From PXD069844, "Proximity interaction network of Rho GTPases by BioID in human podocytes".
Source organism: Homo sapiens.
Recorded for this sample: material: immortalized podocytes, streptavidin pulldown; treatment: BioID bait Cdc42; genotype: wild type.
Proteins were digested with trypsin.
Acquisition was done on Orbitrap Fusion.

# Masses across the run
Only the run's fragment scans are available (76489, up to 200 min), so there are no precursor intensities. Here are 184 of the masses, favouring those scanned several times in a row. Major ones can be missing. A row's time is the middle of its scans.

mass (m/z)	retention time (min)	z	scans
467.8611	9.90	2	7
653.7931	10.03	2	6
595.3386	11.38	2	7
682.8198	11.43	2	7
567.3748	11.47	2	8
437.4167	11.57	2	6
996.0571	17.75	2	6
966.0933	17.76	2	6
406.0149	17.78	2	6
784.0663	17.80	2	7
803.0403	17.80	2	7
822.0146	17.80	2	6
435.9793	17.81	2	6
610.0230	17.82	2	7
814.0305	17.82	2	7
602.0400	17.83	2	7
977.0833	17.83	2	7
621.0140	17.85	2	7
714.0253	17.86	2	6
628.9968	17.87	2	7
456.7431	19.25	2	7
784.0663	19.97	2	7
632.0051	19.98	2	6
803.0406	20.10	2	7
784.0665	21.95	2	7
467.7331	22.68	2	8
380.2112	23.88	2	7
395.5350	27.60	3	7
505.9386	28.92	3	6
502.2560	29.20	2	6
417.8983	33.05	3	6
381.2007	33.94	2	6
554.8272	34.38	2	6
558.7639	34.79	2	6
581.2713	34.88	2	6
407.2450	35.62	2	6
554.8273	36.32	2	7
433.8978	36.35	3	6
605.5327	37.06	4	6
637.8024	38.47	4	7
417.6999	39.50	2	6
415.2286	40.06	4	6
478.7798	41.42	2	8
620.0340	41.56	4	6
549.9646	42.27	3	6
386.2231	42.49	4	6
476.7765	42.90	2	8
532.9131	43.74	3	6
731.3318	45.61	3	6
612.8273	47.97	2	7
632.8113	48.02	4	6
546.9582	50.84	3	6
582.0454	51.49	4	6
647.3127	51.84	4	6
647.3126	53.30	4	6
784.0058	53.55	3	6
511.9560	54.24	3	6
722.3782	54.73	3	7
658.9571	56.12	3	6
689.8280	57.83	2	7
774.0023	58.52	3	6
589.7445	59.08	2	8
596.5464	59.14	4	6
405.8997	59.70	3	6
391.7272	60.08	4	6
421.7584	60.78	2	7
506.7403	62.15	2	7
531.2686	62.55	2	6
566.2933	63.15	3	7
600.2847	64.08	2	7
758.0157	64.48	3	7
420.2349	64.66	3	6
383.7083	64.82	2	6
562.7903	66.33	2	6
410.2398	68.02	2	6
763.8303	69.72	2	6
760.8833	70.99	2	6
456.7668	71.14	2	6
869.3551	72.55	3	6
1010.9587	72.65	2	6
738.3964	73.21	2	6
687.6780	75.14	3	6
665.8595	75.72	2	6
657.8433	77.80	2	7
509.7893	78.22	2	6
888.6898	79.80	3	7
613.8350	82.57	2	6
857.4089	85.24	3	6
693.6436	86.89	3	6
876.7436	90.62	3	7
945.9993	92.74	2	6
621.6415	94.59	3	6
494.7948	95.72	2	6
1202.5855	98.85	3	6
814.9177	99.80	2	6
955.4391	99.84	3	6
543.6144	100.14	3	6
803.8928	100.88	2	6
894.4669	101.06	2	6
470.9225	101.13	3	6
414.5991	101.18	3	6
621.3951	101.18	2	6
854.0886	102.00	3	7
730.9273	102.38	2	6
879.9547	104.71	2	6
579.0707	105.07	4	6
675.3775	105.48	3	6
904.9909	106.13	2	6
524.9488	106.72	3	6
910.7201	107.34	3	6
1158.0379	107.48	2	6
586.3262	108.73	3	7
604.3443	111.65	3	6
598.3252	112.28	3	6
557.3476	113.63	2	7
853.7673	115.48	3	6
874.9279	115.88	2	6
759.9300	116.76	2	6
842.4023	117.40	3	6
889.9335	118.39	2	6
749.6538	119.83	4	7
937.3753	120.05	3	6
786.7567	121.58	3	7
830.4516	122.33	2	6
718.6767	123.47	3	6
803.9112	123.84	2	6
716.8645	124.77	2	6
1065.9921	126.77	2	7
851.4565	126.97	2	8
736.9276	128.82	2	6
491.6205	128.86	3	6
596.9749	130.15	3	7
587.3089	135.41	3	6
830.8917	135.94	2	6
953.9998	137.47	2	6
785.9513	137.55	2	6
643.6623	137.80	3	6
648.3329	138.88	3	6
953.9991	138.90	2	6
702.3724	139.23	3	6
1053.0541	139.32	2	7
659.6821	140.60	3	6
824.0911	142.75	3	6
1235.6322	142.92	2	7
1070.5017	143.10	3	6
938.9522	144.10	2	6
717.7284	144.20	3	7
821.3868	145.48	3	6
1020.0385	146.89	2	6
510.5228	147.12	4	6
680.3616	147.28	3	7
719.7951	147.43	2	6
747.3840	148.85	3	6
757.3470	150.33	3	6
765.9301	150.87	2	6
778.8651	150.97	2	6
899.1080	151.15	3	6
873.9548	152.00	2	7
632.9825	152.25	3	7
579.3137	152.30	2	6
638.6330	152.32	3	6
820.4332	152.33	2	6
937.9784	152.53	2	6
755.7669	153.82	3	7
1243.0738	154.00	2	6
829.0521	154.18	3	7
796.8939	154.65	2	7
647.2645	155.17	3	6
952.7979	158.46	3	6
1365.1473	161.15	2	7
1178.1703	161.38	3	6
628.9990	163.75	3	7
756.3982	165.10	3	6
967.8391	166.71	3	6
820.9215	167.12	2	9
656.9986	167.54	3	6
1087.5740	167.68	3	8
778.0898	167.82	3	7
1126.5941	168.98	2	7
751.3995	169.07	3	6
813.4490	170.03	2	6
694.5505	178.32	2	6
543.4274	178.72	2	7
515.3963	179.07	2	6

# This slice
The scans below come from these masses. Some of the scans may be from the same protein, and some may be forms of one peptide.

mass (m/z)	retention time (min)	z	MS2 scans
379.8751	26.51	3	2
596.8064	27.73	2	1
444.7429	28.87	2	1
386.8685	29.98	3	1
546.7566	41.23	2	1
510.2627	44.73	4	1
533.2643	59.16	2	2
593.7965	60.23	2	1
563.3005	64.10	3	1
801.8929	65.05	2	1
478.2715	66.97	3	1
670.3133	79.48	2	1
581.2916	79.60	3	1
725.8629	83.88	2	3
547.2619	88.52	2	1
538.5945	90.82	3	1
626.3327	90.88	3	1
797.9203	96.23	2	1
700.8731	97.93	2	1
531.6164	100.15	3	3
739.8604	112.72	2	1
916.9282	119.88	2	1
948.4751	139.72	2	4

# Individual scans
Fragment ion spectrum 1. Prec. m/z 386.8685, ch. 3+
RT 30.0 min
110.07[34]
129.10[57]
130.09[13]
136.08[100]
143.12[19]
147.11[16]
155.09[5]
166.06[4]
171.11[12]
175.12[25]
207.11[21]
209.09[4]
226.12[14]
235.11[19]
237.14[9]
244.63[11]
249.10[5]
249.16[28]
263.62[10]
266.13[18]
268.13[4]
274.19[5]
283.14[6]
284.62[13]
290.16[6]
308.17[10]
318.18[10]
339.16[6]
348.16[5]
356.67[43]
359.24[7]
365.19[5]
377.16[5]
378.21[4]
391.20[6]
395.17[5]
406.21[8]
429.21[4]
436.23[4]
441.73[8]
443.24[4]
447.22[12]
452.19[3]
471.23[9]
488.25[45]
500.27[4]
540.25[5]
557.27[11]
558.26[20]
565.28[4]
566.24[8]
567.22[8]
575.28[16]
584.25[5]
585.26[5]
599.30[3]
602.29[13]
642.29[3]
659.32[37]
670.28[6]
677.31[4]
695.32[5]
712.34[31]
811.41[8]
Annotated peaks: immonium H at 110.07; y1-H2O at 129.10; y1-NH3 at 130.09; immonium Y at 136.08; internal-AV-CO at 143.12; y1 at 147.11; internal-AV at 171.11; internal-YA-CO at 207.11; internal-YA at 235.11; internal-VH at 237.14; a2 at 249.16; internal-HQ at 266.13; internal-AVH at 308.17; y3 at 318.18; y6-NH3++ at 348.16; y6++ at 356.67; internal-VHQ at 365.19; internal-HQE-H2O at 377.16; internal-HQE at 395.17; y7++ at 406.21; y4-H2O at 429.21; internal-AVHQ at 436.23; y8++ at 441.73; y4 at 447.22; internal-HQEG at 452.19; y5-H2O at 557.27; y5-NH3 at 558.26; y5 at 575.28; y6-NH3 at 695.32; y6 at 712.34; y7 at 811.41
Peptide call: LYAVHQEGNK [near certain]

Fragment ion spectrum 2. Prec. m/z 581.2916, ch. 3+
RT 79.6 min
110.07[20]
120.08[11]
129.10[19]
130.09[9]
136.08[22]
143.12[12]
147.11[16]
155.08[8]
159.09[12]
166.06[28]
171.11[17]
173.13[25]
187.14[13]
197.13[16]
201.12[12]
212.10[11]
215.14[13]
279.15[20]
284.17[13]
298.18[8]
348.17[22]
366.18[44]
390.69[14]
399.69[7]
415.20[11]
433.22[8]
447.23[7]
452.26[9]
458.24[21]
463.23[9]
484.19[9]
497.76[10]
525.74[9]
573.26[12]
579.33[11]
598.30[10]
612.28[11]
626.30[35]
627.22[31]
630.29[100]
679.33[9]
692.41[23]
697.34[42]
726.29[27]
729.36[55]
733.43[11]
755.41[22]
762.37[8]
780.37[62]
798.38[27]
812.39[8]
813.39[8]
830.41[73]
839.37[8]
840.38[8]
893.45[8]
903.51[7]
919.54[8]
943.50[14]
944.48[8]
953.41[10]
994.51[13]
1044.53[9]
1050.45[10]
Annotated peaks: immonium H at 110.07; y1-H2O at 129.10; y1-NH3 at 130.09; y1 at 147.11; y2-NH3 at 201.12; b8++ at 452.26; y10-H2O++ at 573.26; b5 at 579.33; y5 at 627.22; b6 at 692.41; y6 at 726.29; b14++ at 798.38; y7 at 839.37; b8 at 903.51; y8 at 953.41
Peptide call: KAHEILPNLVC[Carboxymethyl]C[Carboxymethyl]SAK [near certain]

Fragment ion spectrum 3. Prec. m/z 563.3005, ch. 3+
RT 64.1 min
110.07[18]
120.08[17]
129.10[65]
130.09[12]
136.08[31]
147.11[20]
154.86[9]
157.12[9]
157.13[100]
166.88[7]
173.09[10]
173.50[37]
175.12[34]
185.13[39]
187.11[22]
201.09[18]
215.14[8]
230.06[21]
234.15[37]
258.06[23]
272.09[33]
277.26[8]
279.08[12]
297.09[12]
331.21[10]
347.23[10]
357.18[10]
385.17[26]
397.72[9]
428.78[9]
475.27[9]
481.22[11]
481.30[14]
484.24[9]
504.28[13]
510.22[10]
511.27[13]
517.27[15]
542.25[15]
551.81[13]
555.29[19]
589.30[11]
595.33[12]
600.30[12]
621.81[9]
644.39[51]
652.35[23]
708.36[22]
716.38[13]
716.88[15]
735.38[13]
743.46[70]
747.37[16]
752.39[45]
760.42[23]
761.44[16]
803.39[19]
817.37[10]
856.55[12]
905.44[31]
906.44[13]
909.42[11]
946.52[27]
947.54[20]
Annotated peaks: y1-H2O at 129.10; y1-NH3 at 130.09; y1 at 147.11; a2 at 157.13; b2 at 185.13; y4-NH3++ at 215.14; y2 at 234.15; y3 at 347.23; y10++ at 551.81; y11++ at 595.33; b12++ at 621.81; y12++ at 652.35; y13-NH3++ at 708.36; y13++ at 716.88; y14++ at 752.39; y7 at 760.42; y8 at 946.52
Peptide call: ALAENSGVK[Carboxymethyl]ANEVISK [likely]

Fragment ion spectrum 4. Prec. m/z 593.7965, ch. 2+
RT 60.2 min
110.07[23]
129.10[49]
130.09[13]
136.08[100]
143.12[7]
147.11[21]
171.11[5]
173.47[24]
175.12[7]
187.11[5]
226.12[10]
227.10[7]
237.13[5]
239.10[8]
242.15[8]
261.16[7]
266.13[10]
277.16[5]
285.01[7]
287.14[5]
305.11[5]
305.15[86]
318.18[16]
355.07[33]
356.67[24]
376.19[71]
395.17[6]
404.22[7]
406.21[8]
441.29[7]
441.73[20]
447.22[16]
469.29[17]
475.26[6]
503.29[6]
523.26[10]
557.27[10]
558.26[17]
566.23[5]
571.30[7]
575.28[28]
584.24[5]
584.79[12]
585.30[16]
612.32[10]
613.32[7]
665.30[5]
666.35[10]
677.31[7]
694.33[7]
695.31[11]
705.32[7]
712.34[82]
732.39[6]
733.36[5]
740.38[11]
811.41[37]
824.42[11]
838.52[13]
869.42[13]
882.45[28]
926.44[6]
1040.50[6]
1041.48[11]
Compared with scan 1, this peptide measures about 27.99 Da heavier. Shared peaks include scan 1's y3, y4, y5, y6, y6++, y7, y7++ and y8++.
Annotated peaks: immonium H at 110.07; y1-H2O at 129.10; y1-NH3 at 130.09; immonium Y at 136.08; internal-AV-CO at 143.12; y1 at 147.11; internal-AV at 171.11; internal-VH at 237.13; y2 at 261.16; internal-HQ at 266.13; a2 at 277.16; b2-H2O at 287.14; b2 at 305.15; y3 at 318.18; y6++ at 356.67; b3 at 376.19; internal-HQE at 395.17; y7++ at 406.21; y8++ at 441.73; y4 at 447.22; b4 at 475.26; y9++ at 523.26; y5-H2O at 557.27; y5-NH3 at 558.26; y5 at 575.28; p-H2O++ at 584.79; p-H2O++ 13C at 585.30; b5 at 612.32; y6-H2O at 694.33; y6-NH3 at 695.31; y6 at 712.34; b6 at 740.38; y7 at 811.41; b7 at 869.42; y8 at 882.45; b8 at 926.44
Peptide call: [Formyl]-LYAVHQEGNK [very likely]

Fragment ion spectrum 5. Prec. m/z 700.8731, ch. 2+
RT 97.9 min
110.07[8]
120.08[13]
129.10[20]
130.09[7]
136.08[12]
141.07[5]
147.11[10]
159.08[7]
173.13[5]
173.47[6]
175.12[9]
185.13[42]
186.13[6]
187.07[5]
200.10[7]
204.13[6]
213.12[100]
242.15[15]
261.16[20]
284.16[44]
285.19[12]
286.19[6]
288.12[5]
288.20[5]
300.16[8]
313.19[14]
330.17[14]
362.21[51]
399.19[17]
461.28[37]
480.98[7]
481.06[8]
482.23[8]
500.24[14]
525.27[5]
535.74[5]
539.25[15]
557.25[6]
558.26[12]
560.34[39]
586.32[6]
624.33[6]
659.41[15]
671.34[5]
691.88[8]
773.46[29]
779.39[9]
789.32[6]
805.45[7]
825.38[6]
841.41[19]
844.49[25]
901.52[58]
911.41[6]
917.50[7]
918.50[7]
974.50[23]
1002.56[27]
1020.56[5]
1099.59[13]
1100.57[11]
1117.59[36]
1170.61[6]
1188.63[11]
Annotated peaks: y1-H2O at 129.10; y1-NH3 at 130.09; internal-TG-H2O at 141.07; y1 at 147.11; internal-TG at 159.08; a2 at 185.13; y2-H2O at 186.13; internal-AD at 187.07; y2 at 204.13; b2 at 213.12; y3 at 261.16; b3 at 284.16; internal-ADT at 288.12; internal-IAD at 300.16; internal-NVV at 313.19; y4 at 362.21; b4 at 399.19; y5 at 461.28; b5-H2O at 482.23; b5 at 500.24; b6-H2O at 539.25; y6 at 560.34; y7 at 659.41; p-H2O++ at 691.88; y8 at 773.46; b9 at 841.41; y9 at 844.49; y10 at 901.52; y11 at 1002.56; y12-H2O at 1099.59; y12-NH3 at 1100.57; y12 at 1117.59; y13-H2O at 1170.61; y13 at 1188.63
Peptide call: [Formyl]-AIADTGANVVVTGGK [very likely]

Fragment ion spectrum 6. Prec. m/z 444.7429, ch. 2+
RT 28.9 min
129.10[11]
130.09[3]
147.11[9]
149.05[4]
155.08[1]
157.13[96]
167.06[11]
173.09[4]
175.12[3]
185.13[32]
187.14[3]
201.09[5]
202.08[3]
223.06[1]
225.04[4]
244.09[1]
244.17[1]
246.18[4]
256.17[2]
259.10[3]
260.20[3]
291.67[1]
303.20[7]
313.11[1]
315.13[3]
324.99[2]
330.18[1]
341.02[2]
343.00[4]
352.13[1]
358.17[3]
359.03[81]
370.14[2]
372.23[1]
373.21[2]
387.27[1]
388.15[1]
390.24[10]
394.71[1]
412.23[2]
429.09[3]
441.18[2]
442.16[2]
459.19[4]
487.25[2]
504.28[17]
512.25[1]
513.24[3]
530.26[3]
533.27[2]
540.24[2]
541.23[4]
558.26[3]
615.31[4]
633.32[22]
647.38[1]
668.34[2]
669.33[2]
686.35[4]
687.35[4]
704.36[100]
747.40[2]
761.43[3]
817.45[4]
Annotated peaks: y1-H2O at 129.10; y1-NH3 at 130.09; y1 at 147.11; a2 at 157.13; internal-AE-CO at 173.09; b2 at 185.13; internal-AE at 201.09; internal-NS at 202.08; internal-EN at 244.09; y2 at 246.18; b3 at 256.17; internal-NSG at 259.10; y3 at 303.20; internal-AEN at 315.13; internal-NSGV at 358.17; y4-H2O at 372.23; y4-NH3 at 373.21; internal-ENSG at 388.15; y4 at 390.24; y5-NH3 at 487.25; y5 at 504.28; y6-H2O at 615.31; y6 at 633.32; y7-H2O at 686.35; y7 at 704.36; y8 at 817.45
Peptide call: ALAENSGVK [near certain]

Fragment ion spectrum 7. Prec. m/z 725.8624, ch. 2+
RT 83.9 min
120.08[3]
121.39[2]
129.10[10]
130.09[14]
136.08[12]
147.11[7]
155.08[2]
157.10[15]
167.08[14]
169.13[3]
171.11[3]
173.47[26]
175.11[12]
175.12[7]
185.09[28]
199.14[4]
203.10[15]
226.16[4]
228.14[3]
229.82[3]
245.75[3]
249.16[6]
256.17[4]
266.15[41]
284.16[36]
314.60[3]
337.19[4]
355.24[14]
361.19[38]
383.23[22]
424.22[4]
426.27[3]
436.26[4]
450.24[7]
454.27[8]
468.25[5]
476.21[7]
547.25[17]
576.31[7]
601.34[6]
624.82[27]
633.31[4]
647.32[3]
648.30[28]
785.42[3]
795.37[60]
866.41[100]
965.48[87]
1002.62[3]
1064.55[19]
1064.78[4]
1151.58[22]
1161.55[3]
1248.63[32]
Annotated peaks: immonium F at 120.08; internal-VA at 171.11; a2 at 175.11; y1 at 175.12; b2-H2O at 185.09; internal-VV at 199.14; b2 at 203.10; internal-PSV-H2O at 266.15; internal-PSV at 284.16; y3 at 361.19; internal-PSVV at 383.23; internal-PSVVA at 454.27; b5-H2O at 468.25; y4 at 476.21; y5 at 547.25; internal-PSVVAF at 601.34; y12++ at 624.82; y6 at 648.30; b8-H2O at 785.42; y7 at 795.37; y8 at 866.41; y9 at 965.48; y10 at 1064.55; y11 at 1151.58; y12 at 1248.63
Peptide call: TTPSVVAFTADGER [near certain]

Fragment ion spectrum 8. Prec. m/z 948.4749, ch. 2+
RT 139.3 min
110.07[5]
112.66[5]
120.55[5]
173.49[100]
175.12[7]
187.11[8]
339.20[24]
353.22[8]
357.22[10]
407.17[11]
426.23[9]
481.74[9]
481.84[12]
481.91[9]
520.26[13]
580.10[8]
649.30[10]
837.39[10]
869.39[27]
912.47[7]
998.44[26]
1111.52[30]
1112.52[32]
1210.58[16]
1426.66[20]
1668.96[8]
Annotated peaks: y1 at 175.12; b4-H2O at 353.22; internal-GLSV at 357.22; y3 at 407.17; y4 at 520.26; y5 at 649.30; y7 at 869.39; y8 at 998.44; y9 at 1111.52; y9 13C at 1112.52; y10 at 1210.58; y12 at 1426.66
Peptide call: IGLSVSEVIEGYEIAC[Carboxymethyl]R [near certain]

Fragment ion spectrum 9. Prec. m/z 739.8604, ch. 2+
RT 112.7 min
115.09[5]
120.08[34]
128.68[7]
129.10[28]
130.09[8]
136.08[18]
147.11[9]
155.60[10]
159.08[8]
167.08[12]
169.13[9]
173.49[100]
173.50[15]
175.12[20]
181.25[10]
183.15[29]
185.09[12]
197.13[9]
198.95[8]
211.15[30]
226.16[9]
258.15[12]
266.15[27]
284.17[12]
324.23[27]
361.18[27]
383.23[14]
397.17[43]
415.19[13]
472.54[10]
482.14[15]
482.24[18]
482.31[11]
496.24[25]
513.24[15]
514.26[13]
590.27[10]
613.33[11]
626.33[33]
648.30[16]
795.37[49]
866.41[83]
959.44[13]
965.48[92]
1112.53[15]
Relative to scan 7, the neutral mass is about 28.00 Da heavier. Recurring here: scan 7's y1, y3, y6, y7, y8 and y9.
Annotated peaks: immonium F at 120.08; internal-PS-H2O at 167.08; y1 at 175.12; internal-PS at 185.09; internal-PSV-H2O at 266.15; internal-PSV at 284.17; y3 at 361.18; internal-PSVV at 383.23; b4-H2O at 397.17; b4 at 415.19; b5-H2O at 496.24; b5 at 514.26; b6 at 613.33; y6 at 648.30; y7 at 795.37; y8 at 866.41; y9 at 965.48
Peptide call: [Formyl]-TTPSVVAFTADGER [likely]; else TTPS[Formyl]VVAFTADGER [long shot]
These differ only in where the modification sits.

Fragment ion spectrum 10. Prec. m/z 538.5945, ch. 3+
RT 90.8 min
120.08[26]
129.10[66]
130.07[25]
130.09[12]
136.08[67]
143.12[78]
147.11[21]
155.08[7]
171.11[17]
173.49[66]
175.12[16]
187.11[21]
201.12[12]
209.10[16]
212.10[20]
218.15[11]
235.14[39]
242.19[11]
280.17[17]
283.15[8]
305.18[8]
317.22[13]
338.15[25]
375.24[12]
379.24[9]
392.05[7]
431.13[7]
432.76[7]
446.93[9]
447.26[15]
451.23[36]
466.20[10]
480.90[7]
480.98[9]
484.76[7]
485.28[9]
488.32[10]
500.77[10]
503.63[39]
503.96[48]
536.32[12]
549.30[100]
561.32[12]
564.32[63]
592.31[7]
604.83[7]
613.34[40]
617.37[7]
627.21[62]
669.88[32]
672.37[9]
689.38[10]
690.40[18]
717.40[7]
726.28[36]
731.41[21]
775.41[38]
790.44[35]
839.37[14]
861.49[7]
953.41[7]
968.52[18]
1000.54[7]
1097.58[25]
Compared with scan 2, the neutral mass is about 128.09 Da lighter. Shared peaks include that scan's y1, y5, y6, y7 and y8. Shifted by that mass: scan 2's b5 to 451.23 (b4 here), b6 to 564.32 (b5 here), b8 to 775.41 (b7 here).
Annotated peaks: y1-H2O at 129.10; y1-NH3 at 130.09; y1 at 147.11; y2-NH3 at 201.12; b2 at 209.10; y2 at 218.15; y3 at 305.18; b3 at 338.15; b4 at 451.23; y4 at 466.20; b9-H2O++ at 485.28; a5 at 536.32; b5 at 564.32; y5 at 627.21; y6 at 726.28; b7 at 775.41; y7 at 839.37; y8 at 953.41
Peptide call: AHEILPNLVC[Carboxymethyl]C[Carboxymethyl]SAK [near certain]

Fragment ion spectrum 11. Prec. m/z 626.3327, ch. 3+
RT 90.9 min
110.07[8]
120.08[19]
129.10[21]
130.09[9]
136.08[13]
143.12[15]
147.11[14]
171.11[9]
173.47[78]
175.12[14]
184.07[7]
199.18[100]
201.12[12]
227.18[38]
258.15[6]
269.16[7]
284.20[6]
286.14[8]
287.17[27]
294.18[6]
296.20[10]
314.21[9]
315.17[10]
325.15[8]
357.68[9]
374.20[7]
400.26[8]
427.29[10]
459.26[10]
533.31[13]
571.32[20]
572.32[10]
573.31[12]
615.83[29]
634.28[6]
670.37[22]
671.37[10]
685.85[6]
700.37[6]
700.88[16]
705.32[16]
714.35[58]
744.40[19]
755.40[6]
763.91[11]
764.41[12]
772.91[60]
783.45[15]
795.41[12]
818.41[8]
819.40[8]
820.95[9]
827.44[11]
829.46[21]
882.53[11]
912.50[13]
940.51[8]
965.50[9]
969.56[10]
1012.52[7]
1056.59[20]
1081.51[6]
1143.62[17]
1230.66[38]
Annotated peaks: -
Peptide call: unknown

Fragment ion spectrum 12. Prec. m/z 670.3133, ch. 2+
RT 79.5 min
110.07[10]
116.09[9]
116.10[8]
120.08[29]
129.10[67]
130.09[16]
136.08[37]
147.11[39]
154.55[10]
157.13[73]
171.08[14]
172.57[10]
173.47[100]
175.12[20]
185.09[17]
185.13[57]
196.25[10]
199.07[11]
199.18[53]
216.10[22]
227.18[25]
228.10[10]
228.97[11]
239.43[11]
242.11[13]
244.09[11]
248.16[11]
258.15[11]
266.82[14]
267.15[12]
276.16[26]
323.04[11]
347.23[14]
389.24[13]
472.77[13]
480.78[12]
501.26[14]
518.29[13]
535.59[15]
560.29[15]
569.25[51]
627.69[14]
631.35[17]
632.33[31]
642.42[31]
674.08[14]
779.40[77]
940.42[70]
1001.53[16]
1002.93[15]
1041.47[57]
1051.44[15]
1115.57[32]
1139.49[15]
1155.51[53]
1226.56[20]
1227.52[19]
Annotated peaks: immonium F at 120.08; y1-H2O at 129.10; y1-NH3 at 130.09; y1 at 147.11; a2 at 157.13; b2 at 185.13; internal-NT at 216.10; internal-NE at 244.09; y2-H2O at 258.15; y2 at 276.16; y3 at 389.24; y4-NH3 at 501.26; y4 at 518.29; y9-H2O++ at 569.25; y5 at 632.33; y6 at 779.40; y7 at 940.42; y8 at 1041.47; y9 at 1155.51; y10 at 1226.56
Peptide call: LANTC[Carboxymethyl]FNEIEK [near certain]

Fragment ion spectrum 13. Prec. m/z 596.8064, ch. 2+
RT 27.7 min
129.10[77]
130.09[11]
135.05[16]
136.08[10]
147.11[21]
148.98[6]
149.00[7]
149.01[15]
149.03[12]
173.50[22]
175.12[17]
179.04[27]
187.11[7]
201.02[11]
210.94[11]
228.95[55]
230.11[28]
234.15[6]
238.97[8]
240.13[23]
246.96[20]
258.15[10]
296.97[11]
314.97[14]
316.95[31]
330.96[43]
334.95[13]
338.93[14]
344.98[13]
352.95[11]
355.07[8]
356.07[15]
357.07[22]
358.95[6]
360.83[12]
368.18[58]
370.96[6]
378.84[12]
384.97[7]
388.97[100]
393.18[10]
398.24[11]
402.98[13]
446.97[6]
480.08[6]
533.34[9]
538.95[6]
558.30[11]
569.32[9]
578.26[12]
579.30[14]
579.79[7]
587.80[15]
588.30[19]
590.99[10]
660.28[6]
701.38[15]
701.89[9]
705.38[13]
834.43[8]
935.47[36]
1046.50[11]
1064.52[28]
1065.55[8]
Annotated peaks: y1-H2O at 129.10; y1-NH3 at 130.09; y1 at 147.11; b2-H2O at 240.13; b2 at 258.15; y5 at 533.34; p-H2O++ at 587.80; p-NH3++ at 588.30; b6 at 660.28; y7 at 705.38; y8 at 834.43; y9 at 935.47; b10 at 1046.50; y10 at 1064.52
Peptide call: KETEGDVTSVK [near certain]

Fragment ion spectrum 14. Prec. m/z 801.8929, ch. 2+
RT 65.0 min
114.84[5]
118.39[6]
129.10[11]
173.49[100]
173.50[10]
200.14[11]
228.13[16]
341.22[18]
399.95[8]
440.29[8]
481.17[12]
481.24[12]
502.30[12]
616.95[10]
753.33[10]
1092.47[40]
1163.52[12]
Annotated peaks: y1-H2O at 129.10; a2 at 200.14; b2 at 228.13; b3 at 341.22; b4 at 440.29; y11 at 1092.47; y12 at 1163.52
Peptide call: QVLVAPGNAGTAC[Carboxymethyl]SEK [very likely]

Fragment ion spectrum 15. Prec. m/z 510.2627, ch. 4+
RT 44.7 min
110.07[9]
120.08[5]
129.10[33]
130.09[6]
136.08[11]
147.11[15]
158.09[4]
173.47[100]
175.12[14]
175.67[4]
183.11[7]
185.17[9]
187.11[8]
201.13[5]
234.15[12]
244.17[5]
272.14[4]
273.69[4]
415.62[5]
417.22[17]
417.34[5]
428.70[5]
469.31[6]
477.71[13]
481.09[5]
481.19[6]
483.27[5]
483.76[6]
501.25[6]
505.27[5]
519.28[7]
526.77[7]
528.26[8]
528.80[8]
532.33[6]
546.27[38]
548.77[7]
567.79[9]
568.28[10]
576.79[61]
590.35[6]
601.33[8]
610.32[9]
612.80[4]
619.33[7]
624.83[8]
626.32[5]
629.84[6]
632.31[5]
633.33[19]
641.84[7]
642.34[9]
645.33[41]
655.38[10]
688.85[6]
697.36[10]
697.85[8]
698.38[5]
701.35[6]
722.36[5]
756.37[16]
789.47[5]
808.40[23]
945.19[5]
Annotated peaks: immonium H at 110.07; b2++ at 129.10; y1-NH3 at 158.09; y1 at 175.12; y2-NH3 at 272.14; y3 at 417.22; b8++ at 483.76; y8++ at 501.25; b9++ at 519.28; y4-H2O at 528.26; y4 at 546.27; b10-H2O++ at 567.79; b10-NH3++ at 568.28; b10++ at 576.79; b11-NH3++ at 624.83; b11++ at 633.33; y5 at 645.33; b12-NH3++ at 688.85; b12++ at 697.36; y6-NH3 at 756.37
Peptide call: KKDSHLQEADIQVEQNR [near certain]

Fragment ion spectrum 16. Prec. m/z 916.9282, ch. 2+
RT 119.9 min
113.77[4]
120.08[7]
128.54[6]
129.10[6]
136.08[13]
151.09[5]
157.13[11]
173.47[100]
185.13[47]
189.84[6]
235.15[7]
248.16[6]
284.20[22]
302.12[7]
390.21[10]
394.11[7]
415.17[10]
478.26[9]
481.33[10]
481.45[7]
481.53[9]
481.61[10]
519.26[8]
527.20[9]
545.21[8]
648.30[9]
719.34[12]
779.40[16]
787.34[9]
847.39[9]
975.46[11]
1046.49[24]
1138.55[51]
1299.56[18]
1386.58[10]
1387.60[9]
Annotated peaks: immonium F at 120.08; y1-H2O at 129.10; immonium Y at 136.08; a2 at 157.13; b2 at 185.13; y2 at 248.16; b3 at 284.20; y4 at 478.26; y7 at 779.40; y10 at 1138.55; y11 at 1299.56
Peptide call: IAVYSC[Carboxymethyl]PFDGMITETK [near certain]

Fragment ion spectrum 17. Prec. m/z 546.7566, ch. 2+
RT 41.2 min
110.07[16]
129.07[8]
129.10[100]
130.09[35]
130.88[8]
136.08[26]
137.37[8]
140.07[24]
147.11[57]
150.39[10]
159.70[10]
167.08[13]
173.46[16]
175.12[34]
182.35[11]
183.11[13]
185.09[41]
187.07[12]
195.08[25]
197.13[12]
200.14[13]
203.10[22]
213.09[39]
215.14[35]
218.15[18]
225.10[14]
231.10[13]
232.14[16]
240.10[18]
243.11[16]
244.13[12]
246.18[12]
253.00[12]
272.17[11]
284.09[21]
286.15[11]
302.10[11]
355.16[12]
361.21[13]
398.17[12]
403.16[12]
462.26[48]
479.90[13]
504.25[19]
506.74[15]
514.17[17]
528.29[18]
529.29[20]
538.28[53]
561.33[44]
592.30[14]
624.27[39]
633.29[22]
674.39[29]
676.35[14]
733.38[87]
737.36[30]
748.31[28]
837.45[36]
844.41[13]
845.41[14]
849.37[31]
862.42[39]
Annotated peaks: y1-H2O at 129.10; y1-NH3 at 130.09; y1 at 147.11; a2 at 203.10; b2-H2O at 213.09; b2 at 231.10; y2 at 246.18; y3 at 361.21; y4 at 462.26; b5-H2O at 514.17; y5 at 561.33; y6 at 676.35; y7 at 733.38; y8-H2O at 844.41; y8 at 862.42
Peptide call: ETEGDVTS[Formyl]VK [very likely]

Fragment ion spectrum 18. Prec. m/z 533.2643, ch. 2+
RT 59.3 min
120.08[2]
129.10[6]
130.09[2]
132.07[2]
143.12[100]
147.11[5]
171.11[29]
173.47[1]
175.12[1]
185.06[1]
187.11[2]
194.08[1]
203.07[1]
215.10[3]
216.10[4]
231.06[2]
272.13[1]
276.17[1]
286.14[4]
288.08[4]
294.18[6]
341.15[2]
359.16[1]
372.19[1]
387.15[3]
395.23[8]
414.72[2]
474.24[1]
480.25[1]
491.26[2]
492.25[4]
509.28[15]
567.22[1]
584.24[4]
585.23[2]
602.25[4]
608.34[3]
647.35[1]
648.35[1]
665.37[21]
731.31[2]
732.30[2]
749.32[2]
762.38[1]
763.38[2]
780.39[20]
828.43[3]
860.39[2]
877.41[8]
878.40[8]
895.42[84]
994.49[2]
Annotated peaks: immonium F at 120.08; y1-H2O at 129.10; y1-NH3 at 130.09; a2 at 143.12; y1 at 147.11; b2 at 171.11; internal-VD-CO at 187.11; internal-DD-CO at 203.07; internal-VD at 215.10; internal-NT at 216.10; internal-DD at 231.06; internal-DGV at 272.13; y2-H2O at 276.17; b3 at 286.14; internal-DDG at 288.08; y2 at 294.18; internal-GVNT at 372.19; internal-VDDG at 387.15; y3 at 395.23; y4-H2O at 491.26; y4-NH3 at 492.25; y4 at 509.28; y5 at 608.34; y6-H2O at 647.35; y6-NH3 at 648.35; y6 at 665.37; y7-H2O at 762.38; y7 at 780.39; y8-H2O at 877.41; y8 at 895.42; y9 at 994.49
Peptide call: AVDDGVNTFK [near certain]

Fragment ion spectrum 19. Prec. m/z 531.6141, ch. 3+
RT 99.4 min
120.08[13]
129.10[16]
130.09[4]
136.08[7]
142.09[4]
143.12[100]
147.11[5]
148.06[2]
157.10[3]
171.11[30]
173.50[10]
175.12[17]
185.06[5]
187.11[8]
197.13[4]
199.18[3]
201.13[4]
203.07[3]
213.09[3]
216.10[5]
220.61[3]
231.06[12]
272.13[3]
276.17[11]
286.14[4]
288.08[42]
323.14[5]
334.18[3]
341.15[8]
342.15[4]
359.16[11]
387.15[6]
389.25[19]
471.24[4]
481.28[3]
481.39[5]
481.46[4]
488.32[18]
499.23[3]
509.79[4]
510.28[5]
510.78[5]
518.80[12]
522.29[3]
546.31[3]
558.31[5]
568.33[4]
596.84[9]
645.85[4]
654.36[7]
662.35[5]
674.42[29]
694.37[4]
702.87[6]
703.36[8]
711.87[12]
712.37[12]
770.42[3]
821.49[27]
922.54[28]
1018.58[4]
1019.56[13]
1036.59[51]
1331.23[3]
Compared with scan 18, this peptide measures about 527.31 Da heavier. The peaks in common include that scan's b2 and b3. Moved by the same mass: scan 18's y1 to 674.42 (y5 here), y2 to 821.49 (y6 here), y3 to 922.54 (y7 here), y4 to 1036.59 (y8 here).
Annotated peaks: immonium F at 120.08; internal-GV-CO at 129.10; a2 at 143.12; internal-GV at 157.10; b2 at 171.11; y1 at 175.12; internal-DD-CO at 203.07; internal-NT at 216.10; internal-DD at 231.06; internal-DGV at 272.13; y2 at 276.17; b3 at 286.14; internal-DDG at 288.08; internal-VDDG at 387.15; y3 at 389.25; y4 at 488.32; y8-H2O++ at 509.79; y8-NH3++ at 510.28; y8-NH3++ 13C at 510.78; y8++ at 518.80; y9++ at 568.33; y10++ at 596.84; y11++ at 654.36; y5 at 674.42; y12-H2O++ at 702.87; y12-NH3++ at 703.36; y12++ at 711.87; y12++ 13C at 712.37; y6 at 821.49; y7 at 922.54; y8-H2O at 1018.58; y8-NH3 at 1019.56; y8 at 1036.59
Peptide call: AVDDGVNTFK[Carboxymethyl]VLTR [likely]

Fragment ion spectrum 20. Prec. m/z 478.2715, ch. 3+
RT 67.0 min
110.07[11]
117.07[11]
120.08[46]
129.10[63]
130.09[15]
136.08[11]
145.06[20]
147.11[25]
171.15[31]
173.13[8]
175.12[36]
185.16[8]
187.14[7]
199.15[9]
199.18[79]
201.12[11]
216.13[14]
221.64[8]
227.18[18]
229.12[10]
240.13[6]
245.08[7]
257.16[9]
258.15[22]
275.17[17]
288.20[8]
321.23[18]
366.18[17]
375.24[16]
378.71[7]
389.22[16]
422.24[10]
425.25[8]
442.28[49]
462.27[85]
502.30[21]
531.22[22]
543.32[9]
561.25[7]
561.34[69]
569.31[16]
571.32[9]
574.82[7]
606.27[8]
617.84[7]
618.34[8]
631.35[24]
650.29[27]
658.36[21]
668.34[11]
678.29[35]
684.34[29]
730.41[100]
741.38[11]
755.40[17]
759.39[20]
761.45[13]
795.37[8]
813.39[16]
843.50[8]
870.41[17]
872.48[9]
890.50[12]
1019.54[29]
Annotated peaks: a2 at 171.15; y1 at 175.12; b2 at 199.15; y2 at 288.20; y3 at 375.24; y4 at 462.27; b5 at 543.32; y5 at 561.34; y11++ at 617.84; b7-H2O at 741.38; b7 at 759.39; y7 at 761.45; b8 at 872.48; y8 at 890.50; y9 at 1019.54
Peptide call: VVSKEESIVSSLR [near certain]

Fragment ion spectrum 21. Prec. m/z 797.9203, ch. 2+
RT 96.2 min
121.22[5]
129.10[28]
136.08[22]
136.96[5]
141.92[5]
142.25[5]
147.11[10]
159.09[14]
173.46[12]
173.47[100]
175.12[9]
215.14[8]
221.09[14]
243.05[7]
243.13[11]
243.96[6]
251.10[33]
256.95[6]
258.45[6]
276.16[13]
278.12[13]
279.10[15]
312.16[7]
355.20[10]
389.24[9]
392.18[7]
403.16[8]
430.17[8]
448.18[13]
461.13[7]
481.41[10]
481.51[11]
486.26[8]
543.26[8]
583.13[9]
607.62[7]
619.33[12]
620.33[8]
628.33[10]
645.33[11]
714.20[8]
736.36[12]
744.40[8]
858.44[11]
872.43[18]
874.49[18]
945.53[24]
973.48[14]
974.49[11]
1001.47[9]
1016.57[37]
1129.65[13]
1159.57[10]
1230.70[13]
Annotated peaks: immonium Y at 136.08; b2 at 221.09; y2 at 276.16; b3 at 278.12; y3 at 389.24; b5-H2O at 448.18; y5 at 619.33; y8 at 874.49; y9 at 945.53; y10 at 1016.57; y11 at 1129.65; y12 at 1230.70
Peptide call: YGGSTIAAGVVTEIKE [near certain]

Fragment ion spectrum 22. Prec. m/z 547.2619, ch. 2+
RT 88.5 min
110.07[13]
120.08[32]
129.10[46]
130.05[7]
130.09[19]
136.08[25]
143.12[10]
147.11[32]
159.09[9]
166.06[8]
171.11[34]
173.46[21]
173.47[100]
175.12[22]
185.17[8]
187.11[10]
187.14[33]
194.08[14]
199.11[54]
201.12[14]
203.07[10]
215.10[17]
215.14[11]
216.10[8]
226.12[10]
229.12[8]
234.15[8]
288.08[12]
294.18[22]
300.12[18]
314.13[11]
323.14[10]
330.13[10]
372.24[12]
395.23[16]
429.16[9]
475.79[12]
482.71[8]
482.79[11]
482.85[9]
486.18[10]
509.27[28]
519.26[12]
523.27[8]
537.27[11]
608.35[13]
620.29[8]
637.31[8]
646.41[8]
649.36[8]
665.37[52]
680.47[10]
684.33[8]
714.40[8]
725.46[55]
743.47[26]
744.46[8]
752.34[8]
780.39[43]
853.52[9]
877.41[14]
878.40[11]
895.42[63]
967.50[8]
Against scan 18, the neutral mass is about 28.00 Da heavier. The peaks in common include that scan's y1, y2, y3, y4, y5, y6, y7 and y8. Moved by the same mass: scan 18's b2 to 199.11, b3 to 314.13.
Annotated peaks: immonium F at 120.08; y1-H2O at 129.10; y1-NH3 at 130.09; y1 at 147.11; a2 at 171.11; b2 at 199.11; internal-DDG at 288.08; y2 at 294.18; b3 at 314.13; internal-VDD at 330.13; y3 at 395.23; b4 at 429.16; b5 at 486.18; y4 at 509.27; y5 at 608.35; y6 at 665.37; y7 at 780.39; y8-H2O at 877.41; y8-NH3 at 878.40; y8 at 895.42
Peptide call: [Formyl]-AVDDGVNTFK [likely]

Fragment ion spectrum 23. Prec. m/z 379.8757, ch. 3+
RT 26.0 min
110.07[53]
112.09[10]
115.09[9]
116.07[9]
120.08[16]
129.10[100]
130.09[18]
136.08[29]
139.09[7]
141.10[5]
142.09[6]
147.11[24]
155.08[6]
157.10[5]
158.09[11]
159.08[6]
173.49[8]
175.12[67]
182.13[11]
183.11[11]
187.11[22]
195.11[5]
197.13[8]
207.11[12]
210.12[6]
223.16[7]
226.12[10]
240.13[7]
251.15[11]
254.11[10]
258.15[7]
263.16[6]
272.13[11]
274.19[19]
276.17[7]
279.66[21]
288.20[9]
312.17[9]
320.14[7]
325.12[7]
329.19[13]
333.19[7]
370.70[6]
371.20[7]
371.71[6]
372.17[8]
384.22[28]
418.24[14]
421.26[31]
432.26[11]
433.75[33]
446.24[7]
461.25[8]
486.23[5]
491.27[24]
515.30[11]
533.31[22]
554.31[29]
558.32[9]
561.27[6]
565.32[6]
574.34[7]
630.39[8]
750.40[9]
Annotated peaks: immonium R-NH3 at 112.09; a1 at 129.10; b1 at 157.10; y1-NH3 at 158.09; y1 at 175.12; b2-H2O at 254.11; b2 at 272.13; y3-NH3 at 312.17; y3 at 329.19; y7++ at 384.22; y8++ at 433.75; y9++ at 491.27; y5 at 554.31; y7-NH3 at 750.40
Peptide call: [Formyl]-KDVGRPQPGR [very likely]

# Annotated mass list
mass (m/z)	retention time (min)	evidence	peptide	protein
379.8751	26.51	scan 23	[Formyl]-KDVGRPQPGR	TAGLN2
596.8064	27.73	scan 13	KETEGDVTSVK	CCT8
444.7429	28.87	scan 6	ALAENSGVK	CCT8
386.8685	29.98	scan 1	LYAVHQEGNK	CCT8
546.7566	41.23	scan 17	ETEGDVTS[Formyl]VK	CCT8
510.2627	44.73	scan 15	KKDSHLQEADIQVEQNR	ARHGAP10
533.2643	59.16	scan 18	AVDDGVNTFK	CCT8
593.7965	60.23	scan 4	[Formyl]-LYAVHQEGNK	CCT8
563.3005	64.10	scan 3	ALAENSGVK[Carboxymethyl]ANEVISK (uncertain)	CCT8, if the peptide is right
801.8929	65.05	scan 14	QVLVAPGNAGTAC[Carboxymethyl]SEK	GART
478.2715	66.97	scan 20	VVSKEESIVSSLR	ARFGAP3
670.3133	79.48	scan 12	LANTC[Carboxymethyl]FNEIEK	ARFGAP3
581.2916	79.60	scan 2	KAHEILPNLVC[Carboxymethyl]C[Carboxymethyl]SAK	CCT8
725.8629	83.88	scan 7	TTPSVVAFTADGER	HSPA9
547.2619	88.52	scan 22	[Formyl]-AVDDGVNTFK (uncertain)	CCT8, if the peptide is right
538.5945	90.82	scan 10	AHEILPNLVC[Carboxymethyl]C[Carboxymethyl]SAK	CCT8
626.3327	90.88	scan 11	unknown	-
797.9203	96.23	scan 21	YGGSTIAAGVVTEIKE	HBS1L
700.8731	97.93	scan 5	[Formyl]-AIADTGANVVVTGGK	CCT8
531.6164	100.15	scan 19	AVDDGVNTFK[Carboxymethyl]VLTR (uncertain)	CCT8, if the peptide is right
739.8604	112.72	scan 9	[Formyl]-TTPSVVAFTADGER (site uncertain)	HSPA9
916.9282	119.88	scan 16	IAVYSC[Carboxymethyl]PFDGMITETK	CCT8
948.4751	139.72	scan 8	IGLSVSEVIEGYEIAC[Carboxymethyl]R	CCT8

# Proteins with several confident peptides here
- Scans 1, 2, 4, 5, 6, 8, 10, 13, 16, 17 and 18: 10 peptides of T-complex protein 1 subunit theta (CCT8, P50990). These scans cover residues 121-152, 225-235, 239-254, 282-296, 391-400, 451-459 and 467-476 of its 548 residues. Scans 3, 19 and 22 may belong here too.
- Scans 12 and 20: 2 peptides of ADP-ribosylation factor GTPase-activating protein 3 (ARFGAP3, Q9NP61). These scans cover residues 237-247 and 264-276 of its 516 residues.